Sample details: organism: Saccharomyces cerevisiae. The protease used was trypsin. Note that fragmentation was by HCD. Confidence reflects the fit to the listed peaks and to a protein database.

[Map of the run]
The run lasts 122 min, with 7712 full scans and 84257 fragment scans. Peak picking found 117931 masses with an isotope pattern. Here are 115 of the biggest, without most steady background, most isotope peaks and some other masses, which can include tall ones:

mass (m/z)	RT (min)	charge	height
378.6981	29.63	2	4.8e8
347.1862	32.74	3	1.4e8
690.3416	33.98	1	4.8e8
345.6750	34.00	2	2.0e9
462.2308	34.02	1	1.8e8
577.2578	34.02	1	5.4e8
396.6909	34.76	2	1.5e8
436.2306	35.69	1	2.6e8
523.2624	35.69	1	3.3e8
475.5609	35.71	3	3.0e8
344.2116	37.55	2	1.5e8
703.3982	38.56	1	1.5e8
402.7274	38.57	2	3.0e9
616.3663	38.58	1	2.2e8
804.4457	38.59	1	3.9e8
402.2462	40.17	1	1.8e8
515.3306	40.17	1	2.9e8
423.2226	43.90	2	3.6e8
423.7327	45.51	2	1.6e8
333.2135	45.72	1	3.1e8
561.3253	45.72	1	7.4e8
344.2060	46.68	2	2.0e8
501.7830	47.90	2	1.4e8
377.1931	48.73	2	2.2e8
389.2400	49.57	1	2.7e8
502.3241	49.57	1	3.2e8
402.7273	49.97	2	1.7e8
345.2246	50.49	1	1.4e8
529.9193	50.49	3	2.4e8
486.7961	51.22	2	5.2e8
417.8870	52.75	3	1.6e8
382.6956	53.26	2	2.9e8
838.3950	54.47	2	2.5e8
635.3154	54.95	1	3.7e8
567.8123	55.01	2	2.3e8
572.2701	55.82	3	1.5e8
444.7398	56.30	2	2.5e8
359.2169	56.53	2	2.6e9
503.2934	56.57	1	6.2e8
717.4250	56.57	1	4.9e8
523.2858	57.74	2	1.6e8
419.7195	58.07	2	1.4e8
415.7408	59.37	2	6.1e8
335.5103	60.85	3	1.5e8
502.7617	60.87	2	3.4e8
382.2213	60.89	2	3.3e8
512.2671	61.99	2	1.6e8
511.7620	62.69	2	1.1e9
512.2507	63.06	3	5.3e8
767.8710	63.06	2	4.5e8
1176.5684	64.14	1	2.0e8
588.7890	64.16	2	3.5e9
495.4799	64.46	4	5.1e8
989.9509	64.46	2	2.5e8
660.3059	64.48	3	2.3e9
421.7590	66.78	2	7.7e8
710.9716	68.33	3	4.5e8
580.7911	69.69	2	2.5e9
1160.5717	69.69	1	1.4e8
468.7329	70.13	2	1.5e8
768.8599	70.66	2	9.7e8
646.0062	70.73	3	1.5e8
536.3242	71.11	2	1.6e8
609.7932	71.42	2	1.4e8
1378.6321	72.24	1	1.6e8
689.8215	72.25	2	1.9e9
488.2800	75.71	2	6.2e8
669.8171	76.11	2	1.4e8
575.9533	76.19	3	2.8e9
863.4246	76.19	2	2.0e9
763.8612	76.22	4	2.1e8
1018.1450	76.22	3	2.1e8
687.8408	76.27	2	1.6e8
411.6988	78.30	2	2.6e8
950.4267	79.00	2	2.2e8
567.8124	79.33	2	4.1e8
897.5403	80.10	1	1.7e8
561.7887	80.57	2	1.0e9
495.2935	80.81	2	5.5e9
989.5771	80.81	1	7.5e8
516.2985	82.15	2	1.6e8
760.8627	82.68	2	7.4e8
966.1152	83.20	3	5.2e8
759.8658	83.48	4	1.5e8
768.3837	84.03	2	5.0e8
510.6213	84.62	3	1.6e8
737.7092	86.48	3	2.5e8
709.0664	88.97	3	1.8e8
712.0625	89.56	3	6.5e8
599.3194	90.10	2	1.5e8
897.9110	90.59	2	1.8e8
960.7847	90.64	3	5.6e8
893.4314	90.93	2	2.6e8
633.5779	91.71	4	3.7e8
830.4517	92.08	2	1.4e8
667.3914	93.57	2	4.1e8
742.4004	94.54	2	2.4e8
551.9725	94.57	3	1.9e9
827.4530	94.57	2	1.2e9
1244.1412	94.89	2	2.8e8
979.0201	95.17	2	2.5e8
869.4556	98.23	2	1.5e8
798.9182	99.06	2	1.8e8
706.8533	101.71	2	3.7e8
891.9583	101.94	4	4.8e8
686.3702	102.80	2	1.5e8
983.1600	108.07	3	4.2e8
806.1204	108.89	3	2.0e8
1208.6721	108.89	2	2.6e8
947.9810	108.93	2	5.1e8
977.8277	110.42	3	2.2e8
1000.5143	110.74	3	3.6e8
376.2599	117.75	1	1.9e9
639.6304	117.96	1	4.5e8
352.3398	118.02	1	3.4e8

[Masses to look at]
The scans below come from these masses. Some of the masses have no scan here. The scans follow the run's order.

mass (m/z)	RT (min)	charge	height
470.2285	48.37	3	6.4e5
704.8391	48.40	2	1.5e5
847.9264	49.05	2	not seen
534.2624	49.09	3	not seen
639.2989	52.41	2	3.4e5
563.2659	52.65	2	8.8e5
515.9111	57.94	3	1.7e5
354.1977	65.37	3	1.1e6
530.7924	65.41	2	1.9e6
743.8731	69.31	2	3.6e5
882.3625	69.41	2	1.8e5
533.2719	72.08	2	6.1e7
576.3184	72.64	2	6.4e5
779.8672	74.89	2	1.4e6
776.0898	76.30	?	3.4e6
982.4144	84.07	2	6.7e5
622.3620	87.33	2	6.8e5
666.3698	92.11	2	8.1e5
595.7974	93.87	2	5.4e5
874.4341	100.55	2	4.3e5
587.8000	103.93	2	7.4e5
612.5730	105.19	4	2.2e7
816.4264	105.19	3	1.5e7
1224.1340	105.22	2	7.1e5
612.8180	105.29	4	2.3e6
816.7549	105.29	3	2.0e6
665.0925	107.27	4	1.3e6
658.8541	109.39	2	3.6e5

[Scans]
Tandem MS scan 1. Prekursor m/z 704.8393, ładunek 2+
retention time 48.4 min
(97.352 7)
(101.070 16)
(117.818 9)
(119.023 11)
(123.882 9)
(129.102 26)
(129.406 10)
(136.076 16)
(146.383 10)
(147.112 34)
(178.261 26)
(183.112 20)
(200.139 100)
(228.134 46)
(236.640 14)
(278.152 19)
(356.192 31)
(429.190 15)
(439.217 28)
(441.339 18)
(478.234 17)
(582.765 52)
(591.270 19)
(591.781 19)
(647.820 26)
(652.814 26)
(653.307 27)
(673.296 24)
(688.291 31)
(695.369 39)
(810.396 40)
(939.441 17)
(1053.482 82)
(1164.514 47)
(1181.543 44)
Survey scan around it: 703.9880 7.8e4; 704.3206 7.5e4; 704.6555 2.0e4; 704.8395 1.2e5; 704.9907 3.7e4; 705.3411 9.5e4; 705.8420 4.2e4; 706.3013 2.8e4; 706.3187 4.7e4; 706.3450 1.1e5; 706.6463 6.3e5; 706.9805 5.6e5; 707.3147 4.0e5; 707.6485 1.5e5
Matched peaks:
- imm Q, 101.070
- y1-H2O+, 129.102
- imm Y, 136.076
- y1+, 147.112
- a2+, 200.139
- b2+, 228.134
- b3+, 356.192
- y3+, 439.217
- y10-NH3++, 582.765
- y10++, 591.270
- y11++, 647.820
- y6+, 695.369
- y7+, 810.396
- y8+, 939.441
- y9+, 1053.482
- y10-NH3+, 1164.514
- y10+, 1181.543
Possible sequences: {"NLQNEDAGKYEK": 0.99}

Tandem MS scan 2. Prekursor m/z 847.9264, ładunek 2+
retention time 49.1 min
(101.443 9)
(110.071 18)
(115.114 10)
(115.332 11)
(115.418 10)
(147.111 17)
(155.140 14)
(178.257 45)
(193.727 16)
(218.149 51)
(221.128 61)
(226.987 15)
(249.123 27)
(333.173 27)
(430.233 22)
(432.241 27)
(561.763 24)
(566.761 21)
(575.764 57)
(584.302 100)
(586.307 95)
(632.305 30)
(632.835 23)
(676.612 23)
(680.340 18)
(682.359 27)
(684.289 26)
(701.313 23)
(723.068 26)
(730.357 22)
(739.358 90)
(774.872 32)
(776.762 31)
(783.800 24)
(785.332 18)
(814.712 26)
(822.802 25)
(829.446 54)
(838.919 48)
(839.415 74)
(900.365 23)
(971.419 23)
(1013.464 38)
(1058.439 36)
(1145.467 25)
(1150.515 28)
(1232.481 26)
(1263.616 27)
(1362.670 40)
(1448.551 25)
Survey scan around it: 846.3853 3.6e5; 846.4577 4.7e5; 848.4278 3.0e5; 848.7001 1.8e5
Matched peaks:
- imm H, 110.071
- y1+, 147.111
- y2+, 218.149
- y3+, 333.173
- y4+, 432.241
- b9-H2O++, 566.761
- b9++, 575.764
- b10++, 632.305
- b12-H2O++, 730.357
- b12++, 739.358
- b13++, 774.872
- p-H2O++, 838.919
- p-NH3++, 839.415
- b8+, 1013.464
- b9+, 1150.515
- b10+, 1263.616
- b11+, 1362.670
Possible sequences: {"EQDQIRNEHIVDAK": 0.80}

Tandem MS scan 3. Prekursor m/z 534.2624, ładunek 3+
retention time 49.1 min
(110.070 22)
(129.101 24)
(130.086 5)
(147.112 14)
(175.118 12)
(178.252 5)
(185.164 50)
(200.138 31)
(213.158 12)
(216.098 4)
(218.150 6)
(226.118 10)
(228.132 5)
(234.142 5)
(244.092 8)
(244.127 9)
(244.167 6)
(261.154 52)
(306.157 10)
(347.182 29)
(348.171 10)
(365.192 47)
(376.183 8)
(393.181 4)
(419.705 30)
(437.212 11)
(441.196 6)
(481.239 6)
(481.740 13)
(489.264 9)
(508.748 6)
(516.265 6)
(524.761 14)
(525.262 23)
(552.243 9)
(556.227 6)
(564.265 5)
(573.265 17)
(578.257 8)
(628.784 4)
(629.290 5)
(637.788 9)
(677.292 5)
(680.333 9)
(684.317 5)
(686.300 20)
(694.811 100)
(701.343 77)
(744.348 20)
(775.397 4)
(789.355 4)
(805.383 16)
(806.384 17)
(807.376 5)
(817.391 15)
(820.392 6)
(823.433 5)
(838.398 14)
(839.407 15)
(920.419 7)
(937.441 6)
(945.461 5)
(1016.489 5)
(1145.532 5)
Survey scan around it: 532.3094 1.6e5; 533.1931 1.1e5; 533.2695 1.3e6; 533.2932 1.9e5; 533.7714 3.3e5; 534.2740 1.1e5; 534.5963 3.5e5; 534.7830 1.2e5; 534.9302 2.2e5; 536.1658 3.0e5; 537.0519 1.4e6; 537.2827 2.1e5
Matched peaks:
- imm H, 110.070
- y1+, 175.118
- a2+, 185.164
- b2+, 213.158
- y3+, 437.212
- y8++, 508.748
- b9-H2O++, 516.265
- y4+, 552.243
- y9-H2O++, 564.265
- y9++, 573.265
- y10-H2O++, 628.784
- y10-H2O++ M+1, 629.290
- y10++, 637.788
- y5+, 680.333
- y11-NH3++, 686.300
- y11++, 694.811
- y12++, 744.348
- y6+, 817.391
- y7+, 945.461
- y8+, 1016.489
- y9+, 1145.532
Possible sequences: {"LVNEEAQHKDFDR": 0.99}
Likely also present: NLHPDIDNK/2 at m/z 533.27, with y1+ 147.112, b2+ 228.132, y2+ 261.154, b3+ 365.192, y3+ 376.183, y4+ 489.264, y6+ 701.343, b7+ 805.383, y7+ 838.398

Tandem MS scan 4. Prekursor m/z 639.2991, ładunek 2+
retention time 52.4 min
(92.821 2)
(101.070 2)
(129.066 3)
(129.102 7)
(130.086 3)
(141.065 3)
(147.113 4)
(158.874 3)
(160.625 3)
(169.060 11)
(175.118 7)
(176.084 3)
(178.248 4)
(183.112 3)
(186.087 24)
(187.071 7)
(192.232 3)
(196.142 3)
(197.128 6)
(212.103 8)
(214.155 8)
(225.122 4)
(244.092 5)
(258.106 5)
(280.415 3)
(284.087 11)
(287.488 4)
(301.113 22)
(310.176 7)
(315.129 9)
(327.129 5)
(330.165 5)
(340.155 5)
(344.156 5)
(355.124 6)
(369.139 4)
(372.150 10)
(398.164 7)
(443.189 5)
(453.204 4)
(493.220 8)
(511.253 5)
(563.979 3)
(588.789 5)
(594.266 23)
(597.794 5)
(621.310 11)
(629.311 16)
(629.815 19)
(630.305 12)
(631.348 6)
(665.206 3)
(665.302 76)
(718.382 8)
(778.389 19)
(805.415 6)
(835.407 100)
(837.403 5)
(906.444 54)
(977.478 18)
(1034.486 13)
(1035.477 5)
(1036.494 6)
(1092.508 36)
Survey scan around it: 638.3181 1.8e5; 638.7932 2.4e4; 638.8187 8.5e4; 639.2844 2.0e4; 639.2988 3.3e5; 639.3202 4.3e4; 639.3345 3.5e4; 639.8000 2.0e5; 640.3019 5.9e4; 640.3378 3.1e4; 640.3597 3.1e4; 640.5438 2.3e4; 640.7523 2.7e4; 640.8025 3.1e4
Matched peaks:
- imm Q, 101.070
- internal AG, 129.066
- b2-NH3+, 169.060
- y1+, 175.118
- b2+, 186.087
- internal DA, 187.071
- internal QD, 244.092
- internal DAA, 258.106
- b3-NH3+, 284.087
- b3+, 301.113
- internal QDA, 315.129
- a4+, 344.156
- b4-NH3+, 355.124
- b4+, 372.150
- b5+, 443.189
- y4+, 493.220
- y5+, 594.266
- y6+, 665.302
- y7+, 778.389
- y8+, 835.407
- y9+, 906.444
- y10+, 977.478
- y11+, 1092.508
Possible sequences: {"GQDAAGIATC[+71.0371]GSR": 0.90}
Likely also present: QLDNSSGTGQLR/2 at m/z 638.32, with y6+ 631.348, y7+ 718.382, y8+ 805.415, y10+ 1034.486

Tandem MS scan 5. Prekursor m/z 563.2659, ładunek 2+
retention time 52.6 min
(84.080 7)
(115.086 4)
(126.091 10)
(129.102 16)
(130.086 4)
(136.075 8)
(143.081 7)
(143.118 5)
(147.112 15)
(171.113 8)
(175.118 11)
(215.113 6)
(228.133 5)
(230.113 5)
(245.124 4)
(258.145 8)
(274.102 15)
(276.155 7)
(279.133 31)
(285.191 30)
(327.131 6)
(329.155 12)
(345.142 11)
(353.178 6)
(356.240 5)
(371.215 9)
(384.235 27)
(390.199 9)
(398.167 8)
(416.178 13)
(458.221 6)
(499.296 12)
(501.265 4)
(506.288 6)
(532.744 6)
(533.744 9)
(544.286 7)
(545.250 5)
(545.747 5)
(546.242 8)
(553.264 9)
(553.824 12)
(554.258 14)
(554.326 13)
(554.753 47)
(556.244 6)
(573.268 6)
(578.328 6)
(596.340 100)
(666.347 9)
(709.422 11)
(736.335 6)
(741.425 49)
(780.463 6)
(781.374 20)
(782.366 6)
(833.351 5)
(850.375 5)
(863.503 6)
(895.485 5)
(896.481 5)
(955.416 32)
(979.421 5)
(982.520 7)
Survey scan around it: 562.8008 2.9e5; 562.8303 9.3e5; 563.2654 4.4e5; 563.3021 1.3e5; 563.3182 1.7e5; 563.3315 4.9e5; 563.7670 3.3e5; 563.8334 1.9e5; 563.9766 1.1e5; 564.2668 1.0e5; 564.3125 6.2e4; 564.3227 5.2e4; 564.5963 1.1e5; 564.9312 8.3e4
Matched peaks:
- imm K-NH3, 84.080
- y1-H2O+, 129.102
- y1-NH3+, 130.086
- imm Y, 136.075
- a1+, 143.118
- y1+, 147.112
- b1+, 171.113
- y2-H2O+, 258.145
- y2+, 276.155
- y3+, 390.199
- y4+, 553.264
- p-H2O++, 554.258
- p-NH3++, 554.753
- b4-NH3+, 556.244
- b4+, 573.268
- y5+, 666.347
- b5+, 736.335
- y6+, 781.374
- b6-NH3+, 833.351
- b6+, 850.375
- y7+, 955.416
- b7+, 979.421
Possible sequences: {"[+42.0106]-KC[+71.0371]DIYNEK": 0.40}

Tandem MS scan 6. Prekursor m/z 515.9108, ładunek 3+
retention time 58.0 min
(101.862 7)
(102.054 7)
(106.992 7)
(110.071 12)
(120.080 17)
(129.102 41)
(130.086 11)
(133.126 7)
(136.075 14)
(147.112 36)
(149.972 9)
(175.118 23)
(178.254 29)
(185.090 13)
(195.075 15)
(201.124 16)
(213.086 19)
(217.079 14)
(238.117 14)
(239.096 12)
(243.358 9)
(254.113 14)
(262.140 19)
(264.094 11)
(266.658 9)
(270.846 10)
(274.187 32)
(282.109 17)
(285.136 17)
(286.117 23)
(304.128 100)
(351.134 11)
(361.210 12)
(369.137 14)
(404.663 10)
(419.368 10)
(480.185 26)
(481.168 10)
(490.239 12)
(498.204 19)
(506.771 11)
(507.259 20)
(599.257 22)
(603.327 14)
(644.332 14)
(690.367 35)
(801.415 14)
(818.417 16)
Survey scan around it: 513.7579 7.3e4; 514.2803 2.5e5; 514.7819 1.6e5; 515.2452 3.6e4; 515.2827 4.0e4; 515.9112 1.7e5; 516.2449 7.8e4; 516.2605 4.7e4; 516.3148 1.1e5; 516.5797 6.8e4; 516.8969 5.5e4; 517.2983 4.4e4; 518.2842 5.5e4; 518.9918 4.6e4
Matched peaks:
- imm E, 102.054
- imm H, 110.071
- imm F, 120.080
- y1-H2O+, 129.102
- y1-NH3+, 130.086
- y1+, 147.112
- y2+, 262.140
- b2+, 285.136
- y3+, 361.210
- b5+, 599.257
- y5+, 603.327
- y6+, 690.367
- y7-NH3+, 801.415
- y7+, 818.417
Possible sequences: {"FHANEEQSELVDK": 0.99}

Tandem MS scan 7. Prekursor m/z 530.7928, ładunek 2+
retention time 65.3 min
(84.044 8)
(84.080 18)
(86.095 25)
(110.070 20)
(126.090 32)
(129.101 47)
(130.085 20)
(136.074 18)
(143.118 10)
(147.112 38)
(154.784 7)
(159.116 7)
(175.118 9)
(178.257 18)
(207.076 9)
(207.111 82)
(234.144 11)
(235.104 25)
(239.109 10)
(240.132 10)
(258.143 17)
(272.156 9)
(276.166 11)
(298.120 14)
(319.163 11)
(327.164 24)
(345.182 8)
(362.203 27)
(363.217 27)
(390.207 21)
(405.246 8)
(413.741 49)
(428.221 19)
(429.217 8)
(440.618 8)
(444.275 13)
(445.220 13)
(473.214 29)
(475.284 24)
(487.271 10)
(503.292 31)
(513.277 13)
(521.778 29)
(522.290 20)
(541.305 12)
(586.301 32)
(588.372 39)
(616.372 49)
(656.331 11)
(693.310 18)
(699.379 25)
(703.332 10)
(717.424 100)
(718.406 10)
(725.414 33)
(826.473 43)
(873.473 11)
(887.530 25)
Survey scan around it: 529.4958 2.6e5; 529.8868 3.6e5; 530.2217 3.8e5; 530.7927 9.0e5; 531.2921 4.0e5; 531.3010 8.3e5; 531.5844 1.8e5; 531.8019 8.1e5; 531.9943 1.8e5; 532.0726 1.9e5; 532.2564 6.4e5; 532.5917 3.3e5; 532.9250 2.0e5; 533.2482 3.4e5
Matched peaks:
- imm Q-NH3, 84.044
- imm K-NH3, 84.080
- imm L/I, 86.095
- imm H, 110.070
- y1-H2O+, 129.101
- y1-NH3+, 130.085
- y1+, 147.112
- a2+, 207.111
- b2+, 235.104
- y2-NH3+, 258.143
- y3-NH3+, 345.182
- y3+, 362.203
- y6++, 363.217
- y7++, 413.741
- a4+, 445.220
- b4+, 473.214
- y4+, 475.284
- y8++, 487.271
- p-H2O++, 521.778
- b5+, 586.301
- y5+, 588.372
- b6+, 699.379
- y7+, 826.473
Possible sequences: {"SFTHILSQK": 0.99}

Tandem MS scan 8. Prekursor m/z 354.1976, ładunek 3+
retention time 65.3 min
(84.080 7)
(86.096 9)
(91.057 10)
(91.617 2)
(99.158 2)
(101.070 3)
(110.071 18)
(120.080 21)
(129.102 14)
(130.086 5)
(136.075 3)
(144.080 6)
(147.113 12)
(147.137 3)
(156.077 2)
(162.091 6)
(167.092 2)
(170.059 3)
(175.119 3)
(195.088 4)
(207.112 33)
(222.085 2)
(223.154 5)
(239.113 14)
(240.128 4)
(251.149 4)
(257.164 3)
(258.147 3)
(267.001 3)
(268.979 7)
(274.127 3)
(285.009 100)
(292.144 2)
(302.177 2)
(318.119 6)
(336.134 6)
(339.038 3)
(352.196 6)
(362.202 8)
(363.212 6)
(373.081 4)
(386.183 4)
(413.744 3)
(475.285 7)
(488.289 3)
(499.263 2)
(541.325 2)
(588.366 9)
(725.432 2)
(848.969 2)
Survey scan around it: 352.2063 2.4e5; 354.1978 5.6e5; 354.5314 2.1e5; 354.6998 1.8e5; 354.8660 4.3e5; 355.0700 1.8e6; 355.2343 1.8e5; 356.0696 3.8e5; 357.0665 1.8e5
The same neutral mass as scan 7, in a different charge state and at about the same time. The peaks in common include that scan's y1+, y3+, y4+, y5+, y6++ and y7++.
Matched peaks:
- imm K-NH3, 84.080
- imm L/I, 86.096
- imm Q, 101.070
- imm H, 110.071
- imm F, 120.080
- y1-H2O+, 129.102
- y1-NH3+, 130.086
- y1+, 147.113
- a2+, 207.112
- y2-NH3+, 258.147
- internal THI, 352.196
- y3+, 362.202
- y6++, 363.212
- internal FTH, 386.183
- y7++, 413.744
- y4+, 475.285
- internal FTHI, 499.263
- y5+, 588.366
- y6+, 725.432
Possible sequences: {"SFTHILSQK": 0.99}

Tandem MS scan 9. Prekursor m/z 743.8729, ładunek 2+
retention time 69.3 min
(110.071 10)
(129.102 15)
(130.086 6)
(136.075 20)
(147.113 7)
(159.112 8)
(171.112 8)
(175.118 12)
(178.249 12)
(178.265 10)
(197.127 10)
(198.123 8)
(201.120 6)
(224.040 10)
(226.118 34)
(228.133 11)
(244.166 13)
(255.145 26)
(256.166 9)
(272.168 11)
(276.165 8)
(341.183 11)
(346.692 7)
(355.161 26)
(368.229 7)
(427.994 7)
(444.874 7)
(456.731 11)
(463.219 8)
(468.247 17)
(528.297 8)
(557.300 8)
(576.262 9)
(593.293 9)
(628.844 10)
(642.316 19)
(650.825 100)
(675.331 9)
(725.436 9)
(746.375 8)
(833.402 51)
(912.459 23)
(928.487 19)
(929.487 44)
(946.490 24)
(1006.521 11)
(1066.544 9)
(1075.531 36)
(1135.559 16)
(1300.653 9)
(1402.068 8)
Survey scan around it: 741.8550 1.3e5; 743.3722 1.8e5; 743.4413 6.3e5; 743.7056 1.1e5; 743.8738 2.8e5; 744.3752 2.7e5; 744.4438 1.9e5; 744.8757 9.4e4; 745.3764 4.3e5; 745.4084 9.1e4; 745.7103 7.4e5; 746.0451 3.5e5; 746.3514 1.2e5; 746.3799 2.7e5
Matched peaks:
- y1-H2O+, 129.102
- y1-NH3+, 130.086
- y1+, 147.113
- a2+, 159.112
- internal AV, 171.112
- internal VP, 197.127
- internal PQ-CO, 198.123
- y2-NH3+, 201.120
- internal PQ, 226.118
- a3+, 256.166
- internal PQE, 355.161
- internal PQEI, 468.247
- y5+, 576.262
- y11-H2O++, 593.293
- y12-NH3++, 642.316
- y12++, 650.825
- y6+, 675.331
- y7+, 746.375
- y8+, 833.402
- y9-H2O+, 928.487
- y9+, 946.490
- y10+, 1075.531
- y12+, 1300.653
Possible sequences: {"SVPQEISAVNDEAK": 0.99}

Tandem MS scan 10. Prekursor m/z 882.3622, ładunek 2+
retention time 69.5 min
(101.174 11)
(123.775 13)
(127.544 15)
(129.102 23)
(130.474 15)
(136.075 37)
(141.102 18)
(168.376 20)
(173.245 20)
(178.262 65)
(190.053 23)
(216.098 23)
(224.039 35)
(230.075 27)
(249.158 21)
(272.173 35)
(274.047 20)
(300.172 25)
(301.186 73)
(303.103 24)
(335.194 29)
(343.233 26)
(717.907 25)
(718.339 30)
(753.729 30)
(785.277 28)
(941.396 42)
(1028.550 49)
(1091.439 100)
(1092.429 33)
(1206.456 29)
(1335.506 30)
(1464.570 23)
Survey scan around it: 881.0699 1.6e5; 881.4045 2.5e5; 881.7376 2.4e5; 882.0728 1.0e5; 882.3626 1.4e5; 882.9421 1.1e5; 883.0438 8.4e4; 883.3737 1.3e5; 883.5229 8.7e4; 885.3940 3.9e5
Matched peaks:
- a2+, 272.173
- b2+, 300.172
- y9+, 1091.439
- y10+, 1206.456
- y11+, 1335.506
- y12+, 1464.570
Possible sequences: {"LWEEDPDQEEC[+71.0371]SGR": 0.90}

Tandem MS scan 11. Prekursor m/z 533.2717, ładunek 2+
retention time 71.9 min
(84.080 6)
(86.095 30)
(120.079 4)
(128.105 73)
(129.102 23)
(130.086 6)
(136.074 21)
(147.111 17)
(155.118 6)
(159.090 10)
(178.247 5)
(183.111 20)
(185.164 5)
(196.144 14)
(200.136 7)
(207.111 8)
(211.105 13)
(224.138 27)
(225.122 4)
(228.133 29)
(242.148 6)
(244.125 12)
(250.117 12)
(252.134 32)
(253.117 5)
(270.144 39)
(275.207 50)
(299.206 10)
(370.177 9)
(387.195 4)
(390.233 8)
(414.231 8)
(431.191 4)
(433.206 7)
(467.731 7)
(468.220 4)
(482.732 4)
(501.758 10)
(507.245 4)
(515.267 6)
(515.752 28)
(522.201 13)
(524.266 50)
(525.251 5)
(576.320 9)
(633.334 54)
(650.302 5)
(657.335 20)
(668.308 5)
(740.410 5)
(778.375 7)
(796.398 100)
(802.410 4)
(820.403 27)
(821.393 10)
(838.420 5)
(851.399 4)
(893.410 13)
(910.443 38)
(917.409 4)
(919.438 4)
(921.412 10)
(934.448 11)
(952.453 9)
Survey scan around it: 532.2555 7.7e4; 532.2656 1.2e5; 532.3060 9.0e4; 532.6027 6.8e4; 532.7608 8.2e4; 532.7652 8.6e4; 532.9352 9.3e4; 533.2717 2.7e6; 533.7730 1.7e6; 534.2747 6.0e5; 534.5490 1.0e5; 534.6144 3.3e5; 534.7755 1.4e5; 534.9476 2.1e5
Matched peaks:
- imm K-NH3, 84.080
- imm L/I, 86.095
- a1+, 128.105
- y1-H2O+, 129.102
- y1-NH3+, 130.086
- imm Y, 136.074
- y1+, 147.111
- imm W, 159.090
- a2+, 242.148
- b2-H2O+, 252.134
- b2-NH3+, 253.117
- b2+, 270.144
- y2+, 275.207
- y3+, 390.233
- b3+, 433.206
- internal YGWD, 522.201
- p-H2O++, 524.266
- y4+, 576.320
- y5+, 633.334
- y6-H2O+, 778.375
- y6+, 796.398
- y7-NH3+, 893.410
- y7+, 910.443
- b7+, 919.438
Possible sequences: {"[+42.0106]-LNYGWDKK": 0.75}

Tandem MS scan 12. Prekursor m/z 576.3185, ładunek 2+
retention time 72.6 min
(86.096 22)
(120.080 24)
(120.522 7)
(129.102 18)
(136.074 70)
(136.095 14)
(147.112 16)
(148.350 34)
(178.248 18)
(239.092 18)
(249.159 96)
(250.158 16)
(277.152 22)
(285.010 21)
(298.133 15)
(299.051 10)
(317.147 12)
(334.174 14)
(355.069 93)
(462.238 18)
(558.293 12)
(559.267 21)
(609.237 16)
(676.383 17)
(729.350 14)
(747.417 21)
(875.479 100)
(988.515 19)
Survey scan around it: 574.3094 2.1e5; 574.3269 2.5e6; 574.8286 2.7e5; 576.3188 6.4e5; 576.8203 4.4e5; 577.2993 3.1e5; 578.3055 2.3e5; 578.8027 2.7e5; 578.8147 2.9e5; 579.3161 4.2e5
Matched peaks:
- imm L/I, 86.096
- y1-H2O+, 129.102
- imm Y, 136.074
- y1+, 147.112
- a2+, 249.159
- b2+, 277.152
- b3+, 334.174
- y6+, 676.383
- y7+, 747.417
- y9+, 875.479
Possible sequences: {"YLGAAVSTIEK": 0.99}

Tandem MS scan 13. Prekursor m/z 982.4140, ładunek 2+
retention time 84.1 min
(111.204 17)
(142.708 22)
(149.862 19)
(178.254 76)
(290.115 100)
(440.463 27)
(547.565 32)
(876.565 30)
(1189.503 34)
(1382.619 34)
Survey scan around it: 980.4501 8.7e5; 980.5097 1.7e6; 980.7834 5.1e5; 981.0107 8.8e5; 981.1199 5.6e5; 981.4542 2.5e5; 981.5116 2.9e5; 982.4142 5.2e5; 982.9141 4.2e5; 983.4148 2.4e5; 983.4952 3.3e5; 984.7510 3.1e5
Matched peaks:
- y2+, 290.115
- b10+, 1189.503
Possible sequences: {"TDGKDEDLWEEQEVC[+71.0371]P": 0.60}

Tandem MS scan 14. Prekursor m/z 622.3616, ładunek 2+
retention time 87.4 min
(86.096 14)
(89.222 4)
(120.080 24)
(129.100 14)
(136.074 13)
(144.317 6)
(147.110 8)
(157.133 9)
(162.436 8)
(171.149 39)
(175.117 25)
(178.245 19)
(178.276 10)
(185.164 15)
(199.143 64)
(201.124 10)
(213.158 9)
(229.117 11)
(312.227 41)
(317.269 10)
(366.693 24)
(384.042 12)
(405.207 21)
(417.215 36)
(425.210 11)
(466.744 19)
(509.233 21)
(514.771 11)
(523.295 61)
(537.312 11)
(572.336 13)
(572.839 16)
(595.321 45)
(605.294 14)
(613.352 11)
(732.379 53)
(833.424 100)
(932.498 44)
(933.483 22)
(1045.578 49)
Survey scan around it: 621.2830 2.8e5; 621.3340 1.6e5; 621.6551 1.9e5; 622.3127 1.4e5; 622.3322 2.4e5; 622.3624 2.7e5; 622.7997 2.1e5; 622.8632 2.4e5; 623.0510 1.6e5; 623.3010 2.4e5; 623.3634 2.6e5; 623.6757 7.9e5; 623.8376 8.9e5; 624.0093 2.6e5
Matched peaks:
- imm L/I, 86.096
- imm Y, 136.074
- a2+, 171.149
- y1+, 175.117
- internal VL-CO, 185.164
- b2+, 199.143
- internal VT, 201.124
- internal VL, 213.158
- b3+, 312.227
- y6++, 366.693
- y7++, 417.215
- y3+, 425.210
- y8++, 466.744
- y9-NH3++, 514.771
- y9++, 523.295
- y5+, 595.321
- p-H2O++, 613.352
- y6+, 732.379
- y7+, 833.424
- y8+, 932.498
- y9+, 1045.578
Possible sequences: {"VVLVTHGIYSR": 0.99}

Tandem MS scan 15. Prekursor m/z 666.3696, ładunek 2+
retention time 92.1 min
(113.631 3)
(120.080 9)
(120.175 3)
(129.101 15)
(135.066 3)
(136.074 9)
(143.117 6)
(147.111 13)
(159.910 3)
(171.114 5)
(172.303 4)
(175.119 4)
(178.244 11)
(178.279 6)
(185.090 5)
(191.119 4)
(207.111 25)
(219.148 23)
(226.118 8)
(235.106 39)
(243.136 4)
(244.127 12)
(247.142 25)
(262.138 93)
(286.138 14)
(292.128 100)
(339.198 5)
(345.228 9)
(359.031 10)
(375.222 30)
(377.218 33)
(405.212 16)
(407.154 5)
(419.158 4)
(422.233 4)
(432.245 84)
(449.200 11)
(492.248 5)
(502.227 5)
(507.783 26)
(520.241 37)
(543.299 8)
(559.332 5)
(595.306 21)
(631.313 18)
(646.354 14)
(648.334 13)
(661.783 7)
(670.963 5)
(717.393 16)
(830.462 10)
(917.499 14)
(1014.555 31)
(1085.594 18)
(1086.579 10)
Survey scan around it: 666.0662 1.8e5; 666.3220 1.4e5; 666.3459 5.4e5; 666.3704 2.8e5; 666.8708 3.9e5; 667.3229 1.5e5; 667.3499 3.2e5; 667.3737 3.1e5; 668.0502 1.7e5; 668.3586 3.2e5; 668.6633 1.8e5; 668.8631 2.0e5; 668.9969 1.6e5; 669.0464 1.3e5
Matched peaks:
- imm F, 120.080
- y1+, 175.119
- a2+, 219.148
- b2+, 247.142
- internal DGL, 286.138
- y3+, 345.228
- y10++, 507.783
- y11++, 543.299
- y6+, 646.354
- y7+, 717.393
- y8+, 830.462
- y9+, 917.499
- y10+, 1014.555
- y11+, 1085.594
Possible sequences: {"FVAPSLASVDGLR": 0.99}

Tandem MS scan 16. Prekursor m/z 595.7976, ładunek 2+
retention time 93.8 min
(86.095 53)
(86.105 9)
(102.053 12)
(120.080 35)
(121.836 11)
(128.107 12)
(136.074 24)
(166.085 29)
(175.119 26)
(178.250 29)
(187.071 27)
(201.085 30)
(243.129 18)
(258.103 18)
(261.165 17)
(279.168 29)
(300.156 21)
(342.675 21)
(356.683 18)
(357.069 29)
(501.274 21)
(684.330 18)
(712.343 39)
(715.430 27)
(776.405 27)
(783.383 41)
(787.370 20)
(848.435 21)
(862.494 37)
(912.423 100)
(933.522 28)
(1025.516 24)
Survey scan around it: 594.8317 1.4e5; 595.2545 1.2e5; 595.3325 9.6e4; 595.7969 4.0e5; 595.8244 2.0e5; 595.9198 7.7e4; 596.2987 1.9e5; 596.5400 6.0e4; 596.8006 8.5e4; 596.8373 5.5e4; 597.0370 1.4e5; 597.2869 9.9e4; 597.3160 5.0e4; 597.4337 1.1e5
Matched peaks:
- imm L/I, 86.095
- imm E, 102.053
- imm F, 120.080
- y1+, 166.085
- internal AE, 201.085
- y2+, 279.168
- internal VAE, 300.156
- b6+, 712.343
- b7+, 783.383
- b8+, 912.423
- b9+, 1025.516
Possible sequences: {"HLNM[+15.9949]TVAELF": 0.65}

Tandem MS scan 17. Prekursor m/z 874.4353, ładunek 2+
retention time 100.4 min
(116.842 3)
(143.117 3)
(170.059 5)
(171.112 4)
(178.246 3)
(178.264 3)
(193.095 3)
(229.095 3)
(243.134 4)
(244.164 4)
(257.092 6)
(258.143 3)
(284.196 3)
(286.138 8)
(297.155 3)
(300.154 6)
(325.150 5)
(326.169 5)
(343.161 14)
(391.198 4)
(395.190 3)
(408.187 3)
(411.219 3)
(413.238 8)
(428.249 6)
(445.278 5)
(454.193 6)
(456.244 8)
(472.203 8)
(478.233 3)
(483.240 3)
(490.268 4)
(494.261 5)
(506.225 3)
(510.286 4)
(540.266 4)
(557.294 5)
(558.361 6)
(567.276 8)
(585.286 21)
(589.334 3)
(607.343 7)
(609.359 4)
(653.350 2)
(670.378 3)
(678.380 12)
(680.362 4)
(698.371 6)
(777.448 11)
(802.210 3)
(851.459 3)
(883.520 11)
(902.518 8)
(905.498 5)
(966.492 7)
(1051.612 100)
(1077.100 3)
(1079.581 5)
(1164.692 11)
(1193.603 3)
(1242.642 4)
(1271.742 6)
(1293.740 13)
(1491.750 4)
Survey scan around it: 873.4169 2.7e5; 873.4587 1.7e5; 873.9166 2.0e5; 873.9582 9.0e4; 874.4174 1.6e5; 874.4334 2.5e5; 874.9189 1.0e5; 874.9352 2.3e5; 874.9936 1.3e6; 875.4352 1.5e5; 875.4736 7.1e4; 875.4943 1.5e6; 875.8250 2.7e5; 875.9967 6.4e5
Matched peaks:
- a2+, 193.095
- y2+, 244.164
- y3+, 391.198
- y4+, 490.268
- b5+, 506.225
- y5+, 589.334
- y7+, 851.459
- y8+, 966.492
- y9+, 1079.581
- y10+, 1242.642
Possible sequences: {"GYGDLYIDYVVVM[+15.9949]PK": 0.90}

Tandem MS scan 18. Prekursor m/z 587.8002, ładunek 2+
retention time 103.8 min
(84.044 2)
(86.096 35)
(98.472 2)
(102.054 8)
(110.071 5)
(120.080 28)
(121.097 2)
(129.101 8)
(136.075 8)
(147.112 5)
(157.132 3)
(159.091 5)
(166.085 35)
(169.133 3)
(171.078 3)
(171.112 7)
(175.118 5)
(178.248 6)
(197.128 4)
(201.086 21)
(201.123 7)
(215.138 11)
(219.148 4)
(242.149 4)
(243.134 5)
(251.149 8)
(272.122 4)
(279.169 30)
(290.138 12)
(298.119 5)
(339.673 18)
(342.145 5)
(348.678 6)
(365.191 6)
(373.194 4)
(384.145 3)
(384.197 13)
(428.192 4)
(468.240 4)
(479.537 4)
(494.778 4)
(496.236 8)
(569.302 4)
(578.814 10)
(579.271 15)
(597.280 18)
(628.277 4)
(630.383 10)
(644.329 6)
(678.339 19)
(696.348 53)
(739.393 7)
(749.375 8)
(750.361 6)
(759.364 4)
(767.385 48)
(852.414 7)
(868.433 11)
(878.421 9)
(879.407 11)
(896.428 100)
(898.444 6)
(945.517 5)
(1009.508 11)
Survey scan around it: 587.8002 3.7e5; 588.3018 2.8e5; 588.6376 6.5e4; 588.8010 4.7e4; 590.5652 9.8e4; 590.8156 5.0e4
Matched peaks:
- imm E-H2O, 84.044
- imm L/I, 86.096
- imm E, 102.054
- imm H, 110.071
- imm F, 120.080
- y1+, 166.085
- internal VA, 171.112
- internal AE, 201.086
- internal TV, 201.123
- internal EL-CO, 215.138
- internal EL, 243.134
- b2+, 251.149
- y2+, 279.169
- b5-H2O++, 290.138
- b6-H2O++, 339.673
- b6++, 348.678
- b3+, 365.191
- b7++, 384.197
- a4+, 468.240
- b4+, 496.236
- b5-H2O+, 579.271
- b5+, 597.280
- b6-H2O+, 678.339
- b6+, 696.348
- a7+, 739.393
- b7-H2O+, 749.375
- b7-NH3+, 750.361
- b7+, 767.385
- a8+, 868.433
- b8-H2O+, 878.421
- b8-NH3+, 879.407
- b8+, 896.428
- b9+, 1009.508
Possible sequences: {"HLNMTVAELF": 0.99}

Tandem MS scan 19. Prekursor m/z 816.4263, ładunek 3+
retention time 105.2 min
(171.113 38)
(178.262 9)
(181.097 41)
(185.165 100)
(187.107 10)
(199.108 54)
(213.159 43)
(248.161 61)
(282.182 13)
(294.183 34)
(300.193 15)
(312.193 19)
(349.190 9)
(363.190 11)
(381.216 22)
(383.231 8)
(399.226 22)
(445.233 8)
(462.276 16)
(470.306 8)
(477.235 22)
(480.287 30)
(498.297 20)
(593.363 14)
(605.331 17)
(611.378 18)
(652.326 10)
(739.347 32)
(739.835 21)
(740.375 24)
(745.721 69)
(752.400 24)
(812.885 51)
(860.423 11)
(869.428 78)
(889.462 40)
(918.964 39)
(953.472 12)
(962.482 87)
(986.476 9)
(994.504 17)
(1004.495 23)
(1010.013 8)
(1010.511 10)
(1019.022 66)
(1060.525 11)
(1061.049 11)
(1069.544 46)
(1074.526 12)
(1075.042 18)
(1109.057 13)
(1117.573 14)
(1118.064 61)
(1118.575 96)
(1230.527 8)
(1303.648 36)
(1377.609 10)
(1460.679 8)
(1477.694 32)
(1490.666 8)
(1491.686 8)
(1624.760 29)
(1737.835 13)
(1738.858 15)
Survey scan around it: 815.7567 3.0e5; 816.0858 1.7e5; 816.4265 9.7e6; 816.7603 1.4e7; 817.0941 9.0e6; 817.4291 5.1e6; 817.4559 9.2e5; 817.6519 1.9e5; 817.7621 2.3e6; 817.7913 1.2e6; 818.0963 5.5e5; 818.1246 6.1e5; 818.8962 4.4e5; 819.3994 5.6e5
Matched peaks:
- a2+, 185.165
- internal PT, 199.108
- b2+, 213.159
- y2+, 248.161
- internal LSV-H2O, 282.182
- internal LPT-H2O, 294.183
- internal LSV, 300.193
- internal LPT, 312.193
- y3+, 363.190
- internal PTLS, 399.226
- y7++, 445.233
- y4+, 477.235
- internal PTLSV, 498.297
- b6-H2O+, 593.363
- y5+, 605.331
- b6+, 611.378
- y11++, 652.326
- y12++, 739.347
- y19+++, 745.721
- y6+, 752.400
- y13++, 812.885
- y14-H2O++, 860.423
- y14++, 869.428
- y7+, 889.462
- y15++, 918.964
- y16-H2O++, 953.472
- y16++, 962.482
- y8-H2O+, 986.476
- y8+, 1004.495
- y17-H2O++, 1010.013
- y17-NH3++, 1010.511
- y17++, 1019.022
- y18-H2O++, 1060.525
- y18-NH3++, 1061.049
- y18++, 1069.544
- y19-H2O++, 1109.057
- y9+, 1117.573
- y19++, 1118.064
- y19++ M+1, 1118.575
- y11+, 1303.648
- y12-NH3+, 1460.679
- y12+, 1477.694
- y13+, 1624.760
- y14+, 1737.835
Possible sequences: {"VLPTLSVLFC[+71.0371]GEIDHFKNDTK": 0.90}

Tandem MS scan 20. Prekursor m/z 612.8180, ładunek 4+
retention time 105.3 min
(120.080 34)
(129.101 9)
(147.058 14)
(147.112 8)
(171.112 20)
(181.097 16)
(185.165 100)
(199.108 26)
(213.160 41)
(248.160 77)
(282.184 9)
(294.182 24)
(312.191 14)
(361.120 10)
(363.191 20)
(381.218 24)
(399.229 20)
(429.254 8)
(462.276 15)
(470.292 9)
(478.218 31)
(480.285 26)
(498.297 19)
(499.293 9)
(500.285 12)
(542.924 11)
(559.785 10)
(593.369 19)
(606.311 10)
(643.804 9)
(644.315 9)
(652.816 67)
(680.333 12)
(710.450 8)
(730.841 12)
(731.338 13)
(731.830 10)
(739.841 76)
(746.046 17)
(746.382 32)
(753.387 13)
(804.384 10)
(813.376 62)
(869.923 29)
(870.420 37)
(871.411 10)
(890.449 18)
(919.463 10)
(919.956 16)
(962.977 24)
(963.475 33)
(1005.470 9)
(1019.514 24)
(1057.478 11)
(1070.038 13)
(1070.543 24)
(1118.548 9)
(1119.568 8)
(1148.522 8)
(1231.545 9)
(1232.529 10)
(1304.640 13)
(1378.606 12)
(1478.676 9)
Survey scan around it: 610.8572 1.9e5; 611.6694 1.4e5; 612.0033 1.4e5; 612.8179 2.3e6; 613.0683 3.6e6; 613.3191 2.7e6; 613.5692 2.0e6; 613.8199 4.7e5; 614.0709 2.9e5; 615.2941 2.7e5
Compared with scan 19, this peptide measures about 0.99 Da heavier. The peaks in common include that scan's b2+, y2+ and y3+. Shifted by that mass: scan 19's y4+ to 478.218, y5+ to 606.311, y6+ to 753.387, y7+ to 890.449, y8+ to 1005.470.
Matched peaks:
- imm F, 120.080
- y1+, 147.112
- a2+, 185.165
- b2+, 213.160
- y2+, 248.160
- internal C[+71.0371]GE, 361.120
- y3+, 363.191
- internal PTLS, 399.229
- y4+, 478.218
- internal PTLSV, 498.297
- y9++, 559.785
- b6-H2O+, 593.369
- y5+, 606.311
- y11-H2O++, 643.804
- y11-NH3++, 644.315
- y11++, 652.816
- b7+, 710.450
- y12-H2O++, 730.841
- y12-NH3++, 731.338
- y12++, 739.841
- y19+++, 746.046
- y19+++ M+1, 746.382
- y6+, 753.387
- y13-H2O++, 804.384
- y13++, 813.376
- y14++, 869.923
- y14++ M+1, 870.420
- y7+, 890.449
- y15++, 919.463
- y16++, 962.977
- y16++ M+1, 963.475
- y8+, 1005.470
- y17++, 1019.514
- y18++, 1070.038
- y18++ M+1, 1070.543
- y9+, 1118.548
- y11+, 1304.640
- y12+, 1478.676
Possible sequences: {"VLPTLSVLFC[+71.0371]GEIDHFKN[+0.9840]DTK": 0.90}

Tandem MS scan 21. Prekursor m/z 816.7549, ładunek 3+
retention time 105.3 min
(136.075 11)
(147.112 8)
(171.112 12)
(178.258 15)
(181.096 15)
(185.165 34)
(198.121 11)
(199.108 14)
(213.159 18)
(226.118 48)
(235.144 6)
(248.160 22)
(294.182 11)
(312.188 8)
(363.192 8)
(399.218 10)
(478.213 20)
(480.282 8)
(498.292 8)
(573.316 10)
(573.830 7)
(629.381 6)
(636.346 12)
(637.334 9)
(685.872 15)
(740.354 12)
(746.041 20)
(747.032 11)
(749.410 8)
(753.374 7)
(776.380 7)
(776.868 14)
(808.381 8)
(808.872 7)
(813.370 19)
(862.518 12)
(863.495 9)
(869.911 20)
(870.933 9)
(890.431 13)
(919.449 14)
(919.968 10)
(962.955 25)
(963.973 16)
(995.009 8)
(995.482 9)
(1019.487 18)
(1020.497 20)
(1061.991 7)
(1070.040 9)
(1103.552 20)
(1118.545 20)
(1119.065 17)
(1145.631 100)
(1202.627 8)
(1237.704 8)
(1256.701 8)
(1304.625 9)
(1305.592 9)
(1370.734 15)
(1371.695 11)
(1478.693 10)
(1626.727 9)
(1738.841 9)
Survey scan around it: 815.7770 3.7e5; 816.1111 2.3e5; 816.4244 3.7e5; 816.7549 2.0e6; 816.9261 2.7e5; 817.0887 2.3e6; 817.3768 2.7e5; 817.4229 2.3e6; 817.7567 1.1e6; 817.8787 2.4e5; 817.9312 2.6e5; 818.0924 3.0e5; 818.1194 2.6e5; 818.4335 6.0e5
Same neutral mass as scan 20, in a different charge state and at about the same time. Recurring here: that scan's y9+, y11+, y13++, y14++, y15++, y16++, y18++ and y19+++.
Matched peaks:
- y1+, 147.112
- a2+, 185.165
- b2+, 213.159
- y2+, 248.160
- y3+, 363.192
- y4+, 478.213
- internal PTLSV, 498.292
- y19+++, 746.041
- y6+, 753.374
- y13++, 813.370
- y14++, 869.911
- y7+, 890.431
- y15++, 919.449
- y16++, 962.955
- y17++, 1019.487
- y18++, 1070.040
- y9+, 1118.545
- y11+, 1304.625
- y14+, 1738.841
Possible sequences: {"VLPTLSVLFC[+71.0371]GEIDHFKN[+0.9840]DTK": 0.90}

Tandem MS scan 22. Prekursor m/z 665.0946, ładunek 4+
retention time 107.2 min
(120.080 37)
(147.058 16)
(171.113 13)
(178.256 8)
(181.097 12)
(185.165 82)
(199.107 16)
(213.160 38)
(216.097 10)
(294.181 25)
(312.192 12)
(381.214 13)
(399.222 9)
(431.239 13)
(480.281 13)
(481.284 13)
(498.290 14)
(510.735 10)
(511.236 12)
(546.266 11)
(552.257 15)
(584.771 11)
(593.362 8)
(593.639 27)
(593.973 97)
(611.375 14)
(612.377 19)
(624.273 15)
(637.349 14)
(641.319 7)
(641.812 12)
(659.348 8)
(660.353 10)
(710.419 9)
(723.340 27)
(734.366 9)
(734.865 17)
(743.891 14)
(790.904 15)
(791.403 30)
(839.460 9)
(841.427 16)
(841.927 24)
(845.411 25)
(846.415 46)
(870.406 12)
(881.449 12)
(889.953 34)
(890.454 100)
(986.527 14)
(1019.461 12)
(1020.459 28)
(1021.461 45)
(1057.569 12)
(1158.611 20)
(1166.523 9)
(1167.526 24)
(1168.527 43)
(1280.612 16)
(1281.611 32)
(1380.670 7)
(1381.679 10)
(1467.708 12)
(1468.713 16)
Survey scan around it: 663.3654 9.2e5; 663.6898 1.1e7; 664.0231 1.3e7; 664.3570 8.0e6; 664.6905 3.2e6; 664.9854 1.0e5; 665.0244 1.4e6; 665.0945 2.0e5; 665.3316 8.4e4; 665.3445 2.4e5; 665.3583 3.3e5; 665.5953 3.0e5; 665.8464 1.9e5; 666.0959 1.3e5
Matched peaks:
- imm F, 120.080
- b7+, 624.273
- y6+, 710.419
- b8+, 723.340
- y13++, 743.891
- y7+, 839.460
- b9+, 870.406
- y8+, 986.527
- y9+, 1057.569
- y10+, 1158.611
Possible sequences: {"AAAHSADVFTTVSQITAFEAEHLLK": 0.90}

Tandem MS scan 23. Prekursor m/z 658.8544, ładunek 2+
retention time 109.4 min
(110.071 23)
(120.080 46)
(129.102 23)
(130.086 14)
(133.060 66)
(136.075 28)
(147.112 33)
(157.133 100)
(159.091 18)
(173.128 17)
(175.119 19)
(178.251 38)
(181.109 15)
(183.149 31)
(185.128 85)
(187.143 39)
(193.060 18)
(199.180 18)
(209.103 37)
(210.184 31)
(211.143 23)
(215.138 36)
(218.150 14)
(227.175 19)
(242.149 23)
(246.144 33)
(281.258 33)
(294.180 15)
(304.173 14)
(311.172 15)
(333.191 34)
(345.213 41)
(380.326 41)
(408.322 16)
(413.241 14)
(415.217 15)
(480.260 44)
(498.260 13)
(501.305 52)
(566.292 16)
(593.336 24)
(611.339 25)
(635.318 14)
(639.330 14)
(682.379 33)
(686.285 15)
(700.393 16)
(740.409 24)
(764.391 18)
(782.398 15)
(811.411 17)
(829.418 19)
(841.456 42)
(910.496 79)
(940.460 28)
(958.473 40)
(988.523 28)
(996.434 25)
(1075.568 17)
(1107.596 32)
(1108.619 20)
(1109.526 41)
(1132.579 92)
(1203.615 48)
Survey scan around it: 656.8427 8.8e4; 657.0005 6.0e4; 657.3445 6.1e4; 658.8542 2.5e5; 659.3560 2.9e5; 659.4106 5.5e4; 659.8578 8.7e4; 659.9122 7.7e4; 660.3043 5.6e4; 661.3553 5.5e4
Matched peaks:
- imm F, 120.080
- y1-H2O+, 129.102
- y1-NH3+, 130.086
- y1+, 147.112
- a2+, 157.133
- imm W, 159.091
- b2+, 185.128
- b3+, 242.149
- b4-H2O+, 311.172
- y2+, 333.191
- y3+, 480.260
- y4+, 593.336
- y5+, 740.409
- y6+, 841.456
- y7+, 988.523
- y8+, 1075.568
- y9+, 1132.579
- y10+, 1203.615
Possible sequences: {"LAGSFTFLFWK": 0.99}

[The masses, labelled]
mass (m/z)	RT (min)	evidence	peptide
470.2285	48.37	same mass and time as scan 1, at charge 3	NLQNEDAGKYEK
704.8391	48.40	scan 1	NLQNEDAGKYEK
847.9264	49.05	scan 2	EQDQIRNEHIVDAK (uncertain)
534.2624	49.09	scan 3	LVNEEAQHKDFDR
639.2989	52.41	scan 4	GQDAAGIATC[+71.0371]GSR
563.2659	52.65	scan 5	[+42.0106]-KC[+71.0371]DIYNEK (only a guess)
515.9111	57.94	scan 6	FHANEEQSELVDK
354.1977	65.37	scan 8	SFTHILSQK
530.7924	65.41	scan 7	SFTHILSQK
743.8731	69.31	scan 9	SVPQEISAVNDEAK
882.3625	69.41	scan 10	LWEEDPDQEEC[+71.0371]SGR
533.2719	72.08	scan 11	[+42.0106]-LNYGWDKK (uncertain)
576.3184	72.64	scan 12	YLGAAVSTIEK
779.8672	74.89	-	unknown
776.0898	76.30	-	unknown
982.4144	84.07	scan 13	TDGKDEDLWEEQEVC[+71.0371]P (uncertain)
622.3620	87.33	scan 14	VVLVTHGIYSR
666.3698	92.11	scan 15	FVAPSLASVDGLR
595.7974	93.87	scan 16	HLNM[+15.9949]TVAELF (uncertain)
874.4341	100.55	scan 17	GYGDLYIDYVVVM[+15.9949]PK
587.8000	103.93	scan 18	HLNMTVAELF
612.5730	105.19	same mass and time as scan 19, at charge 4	VLPTLSVLFC[+71.0371]GEIDHFKNDTK
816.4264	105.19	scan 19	VLPTLSVLFC[+71.0371]GEIDHFKNDTK
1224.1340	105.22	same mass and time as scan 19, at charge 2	VLPTLSVLFC[+71.0371]GEIDHFKNDTK
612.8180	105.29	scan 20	VLPTLSVLFC[+71.0371]GEIDHFKN[+0.9840]DTK
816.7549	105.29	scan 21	VLPTLSVLFC[+71.0371]GEIDHFKN[+0.9840]DTK
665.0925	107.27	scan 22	AAAHSADVFTTVSQITAFEAEHLLK
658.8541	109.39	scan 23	LAGSFTFLFWK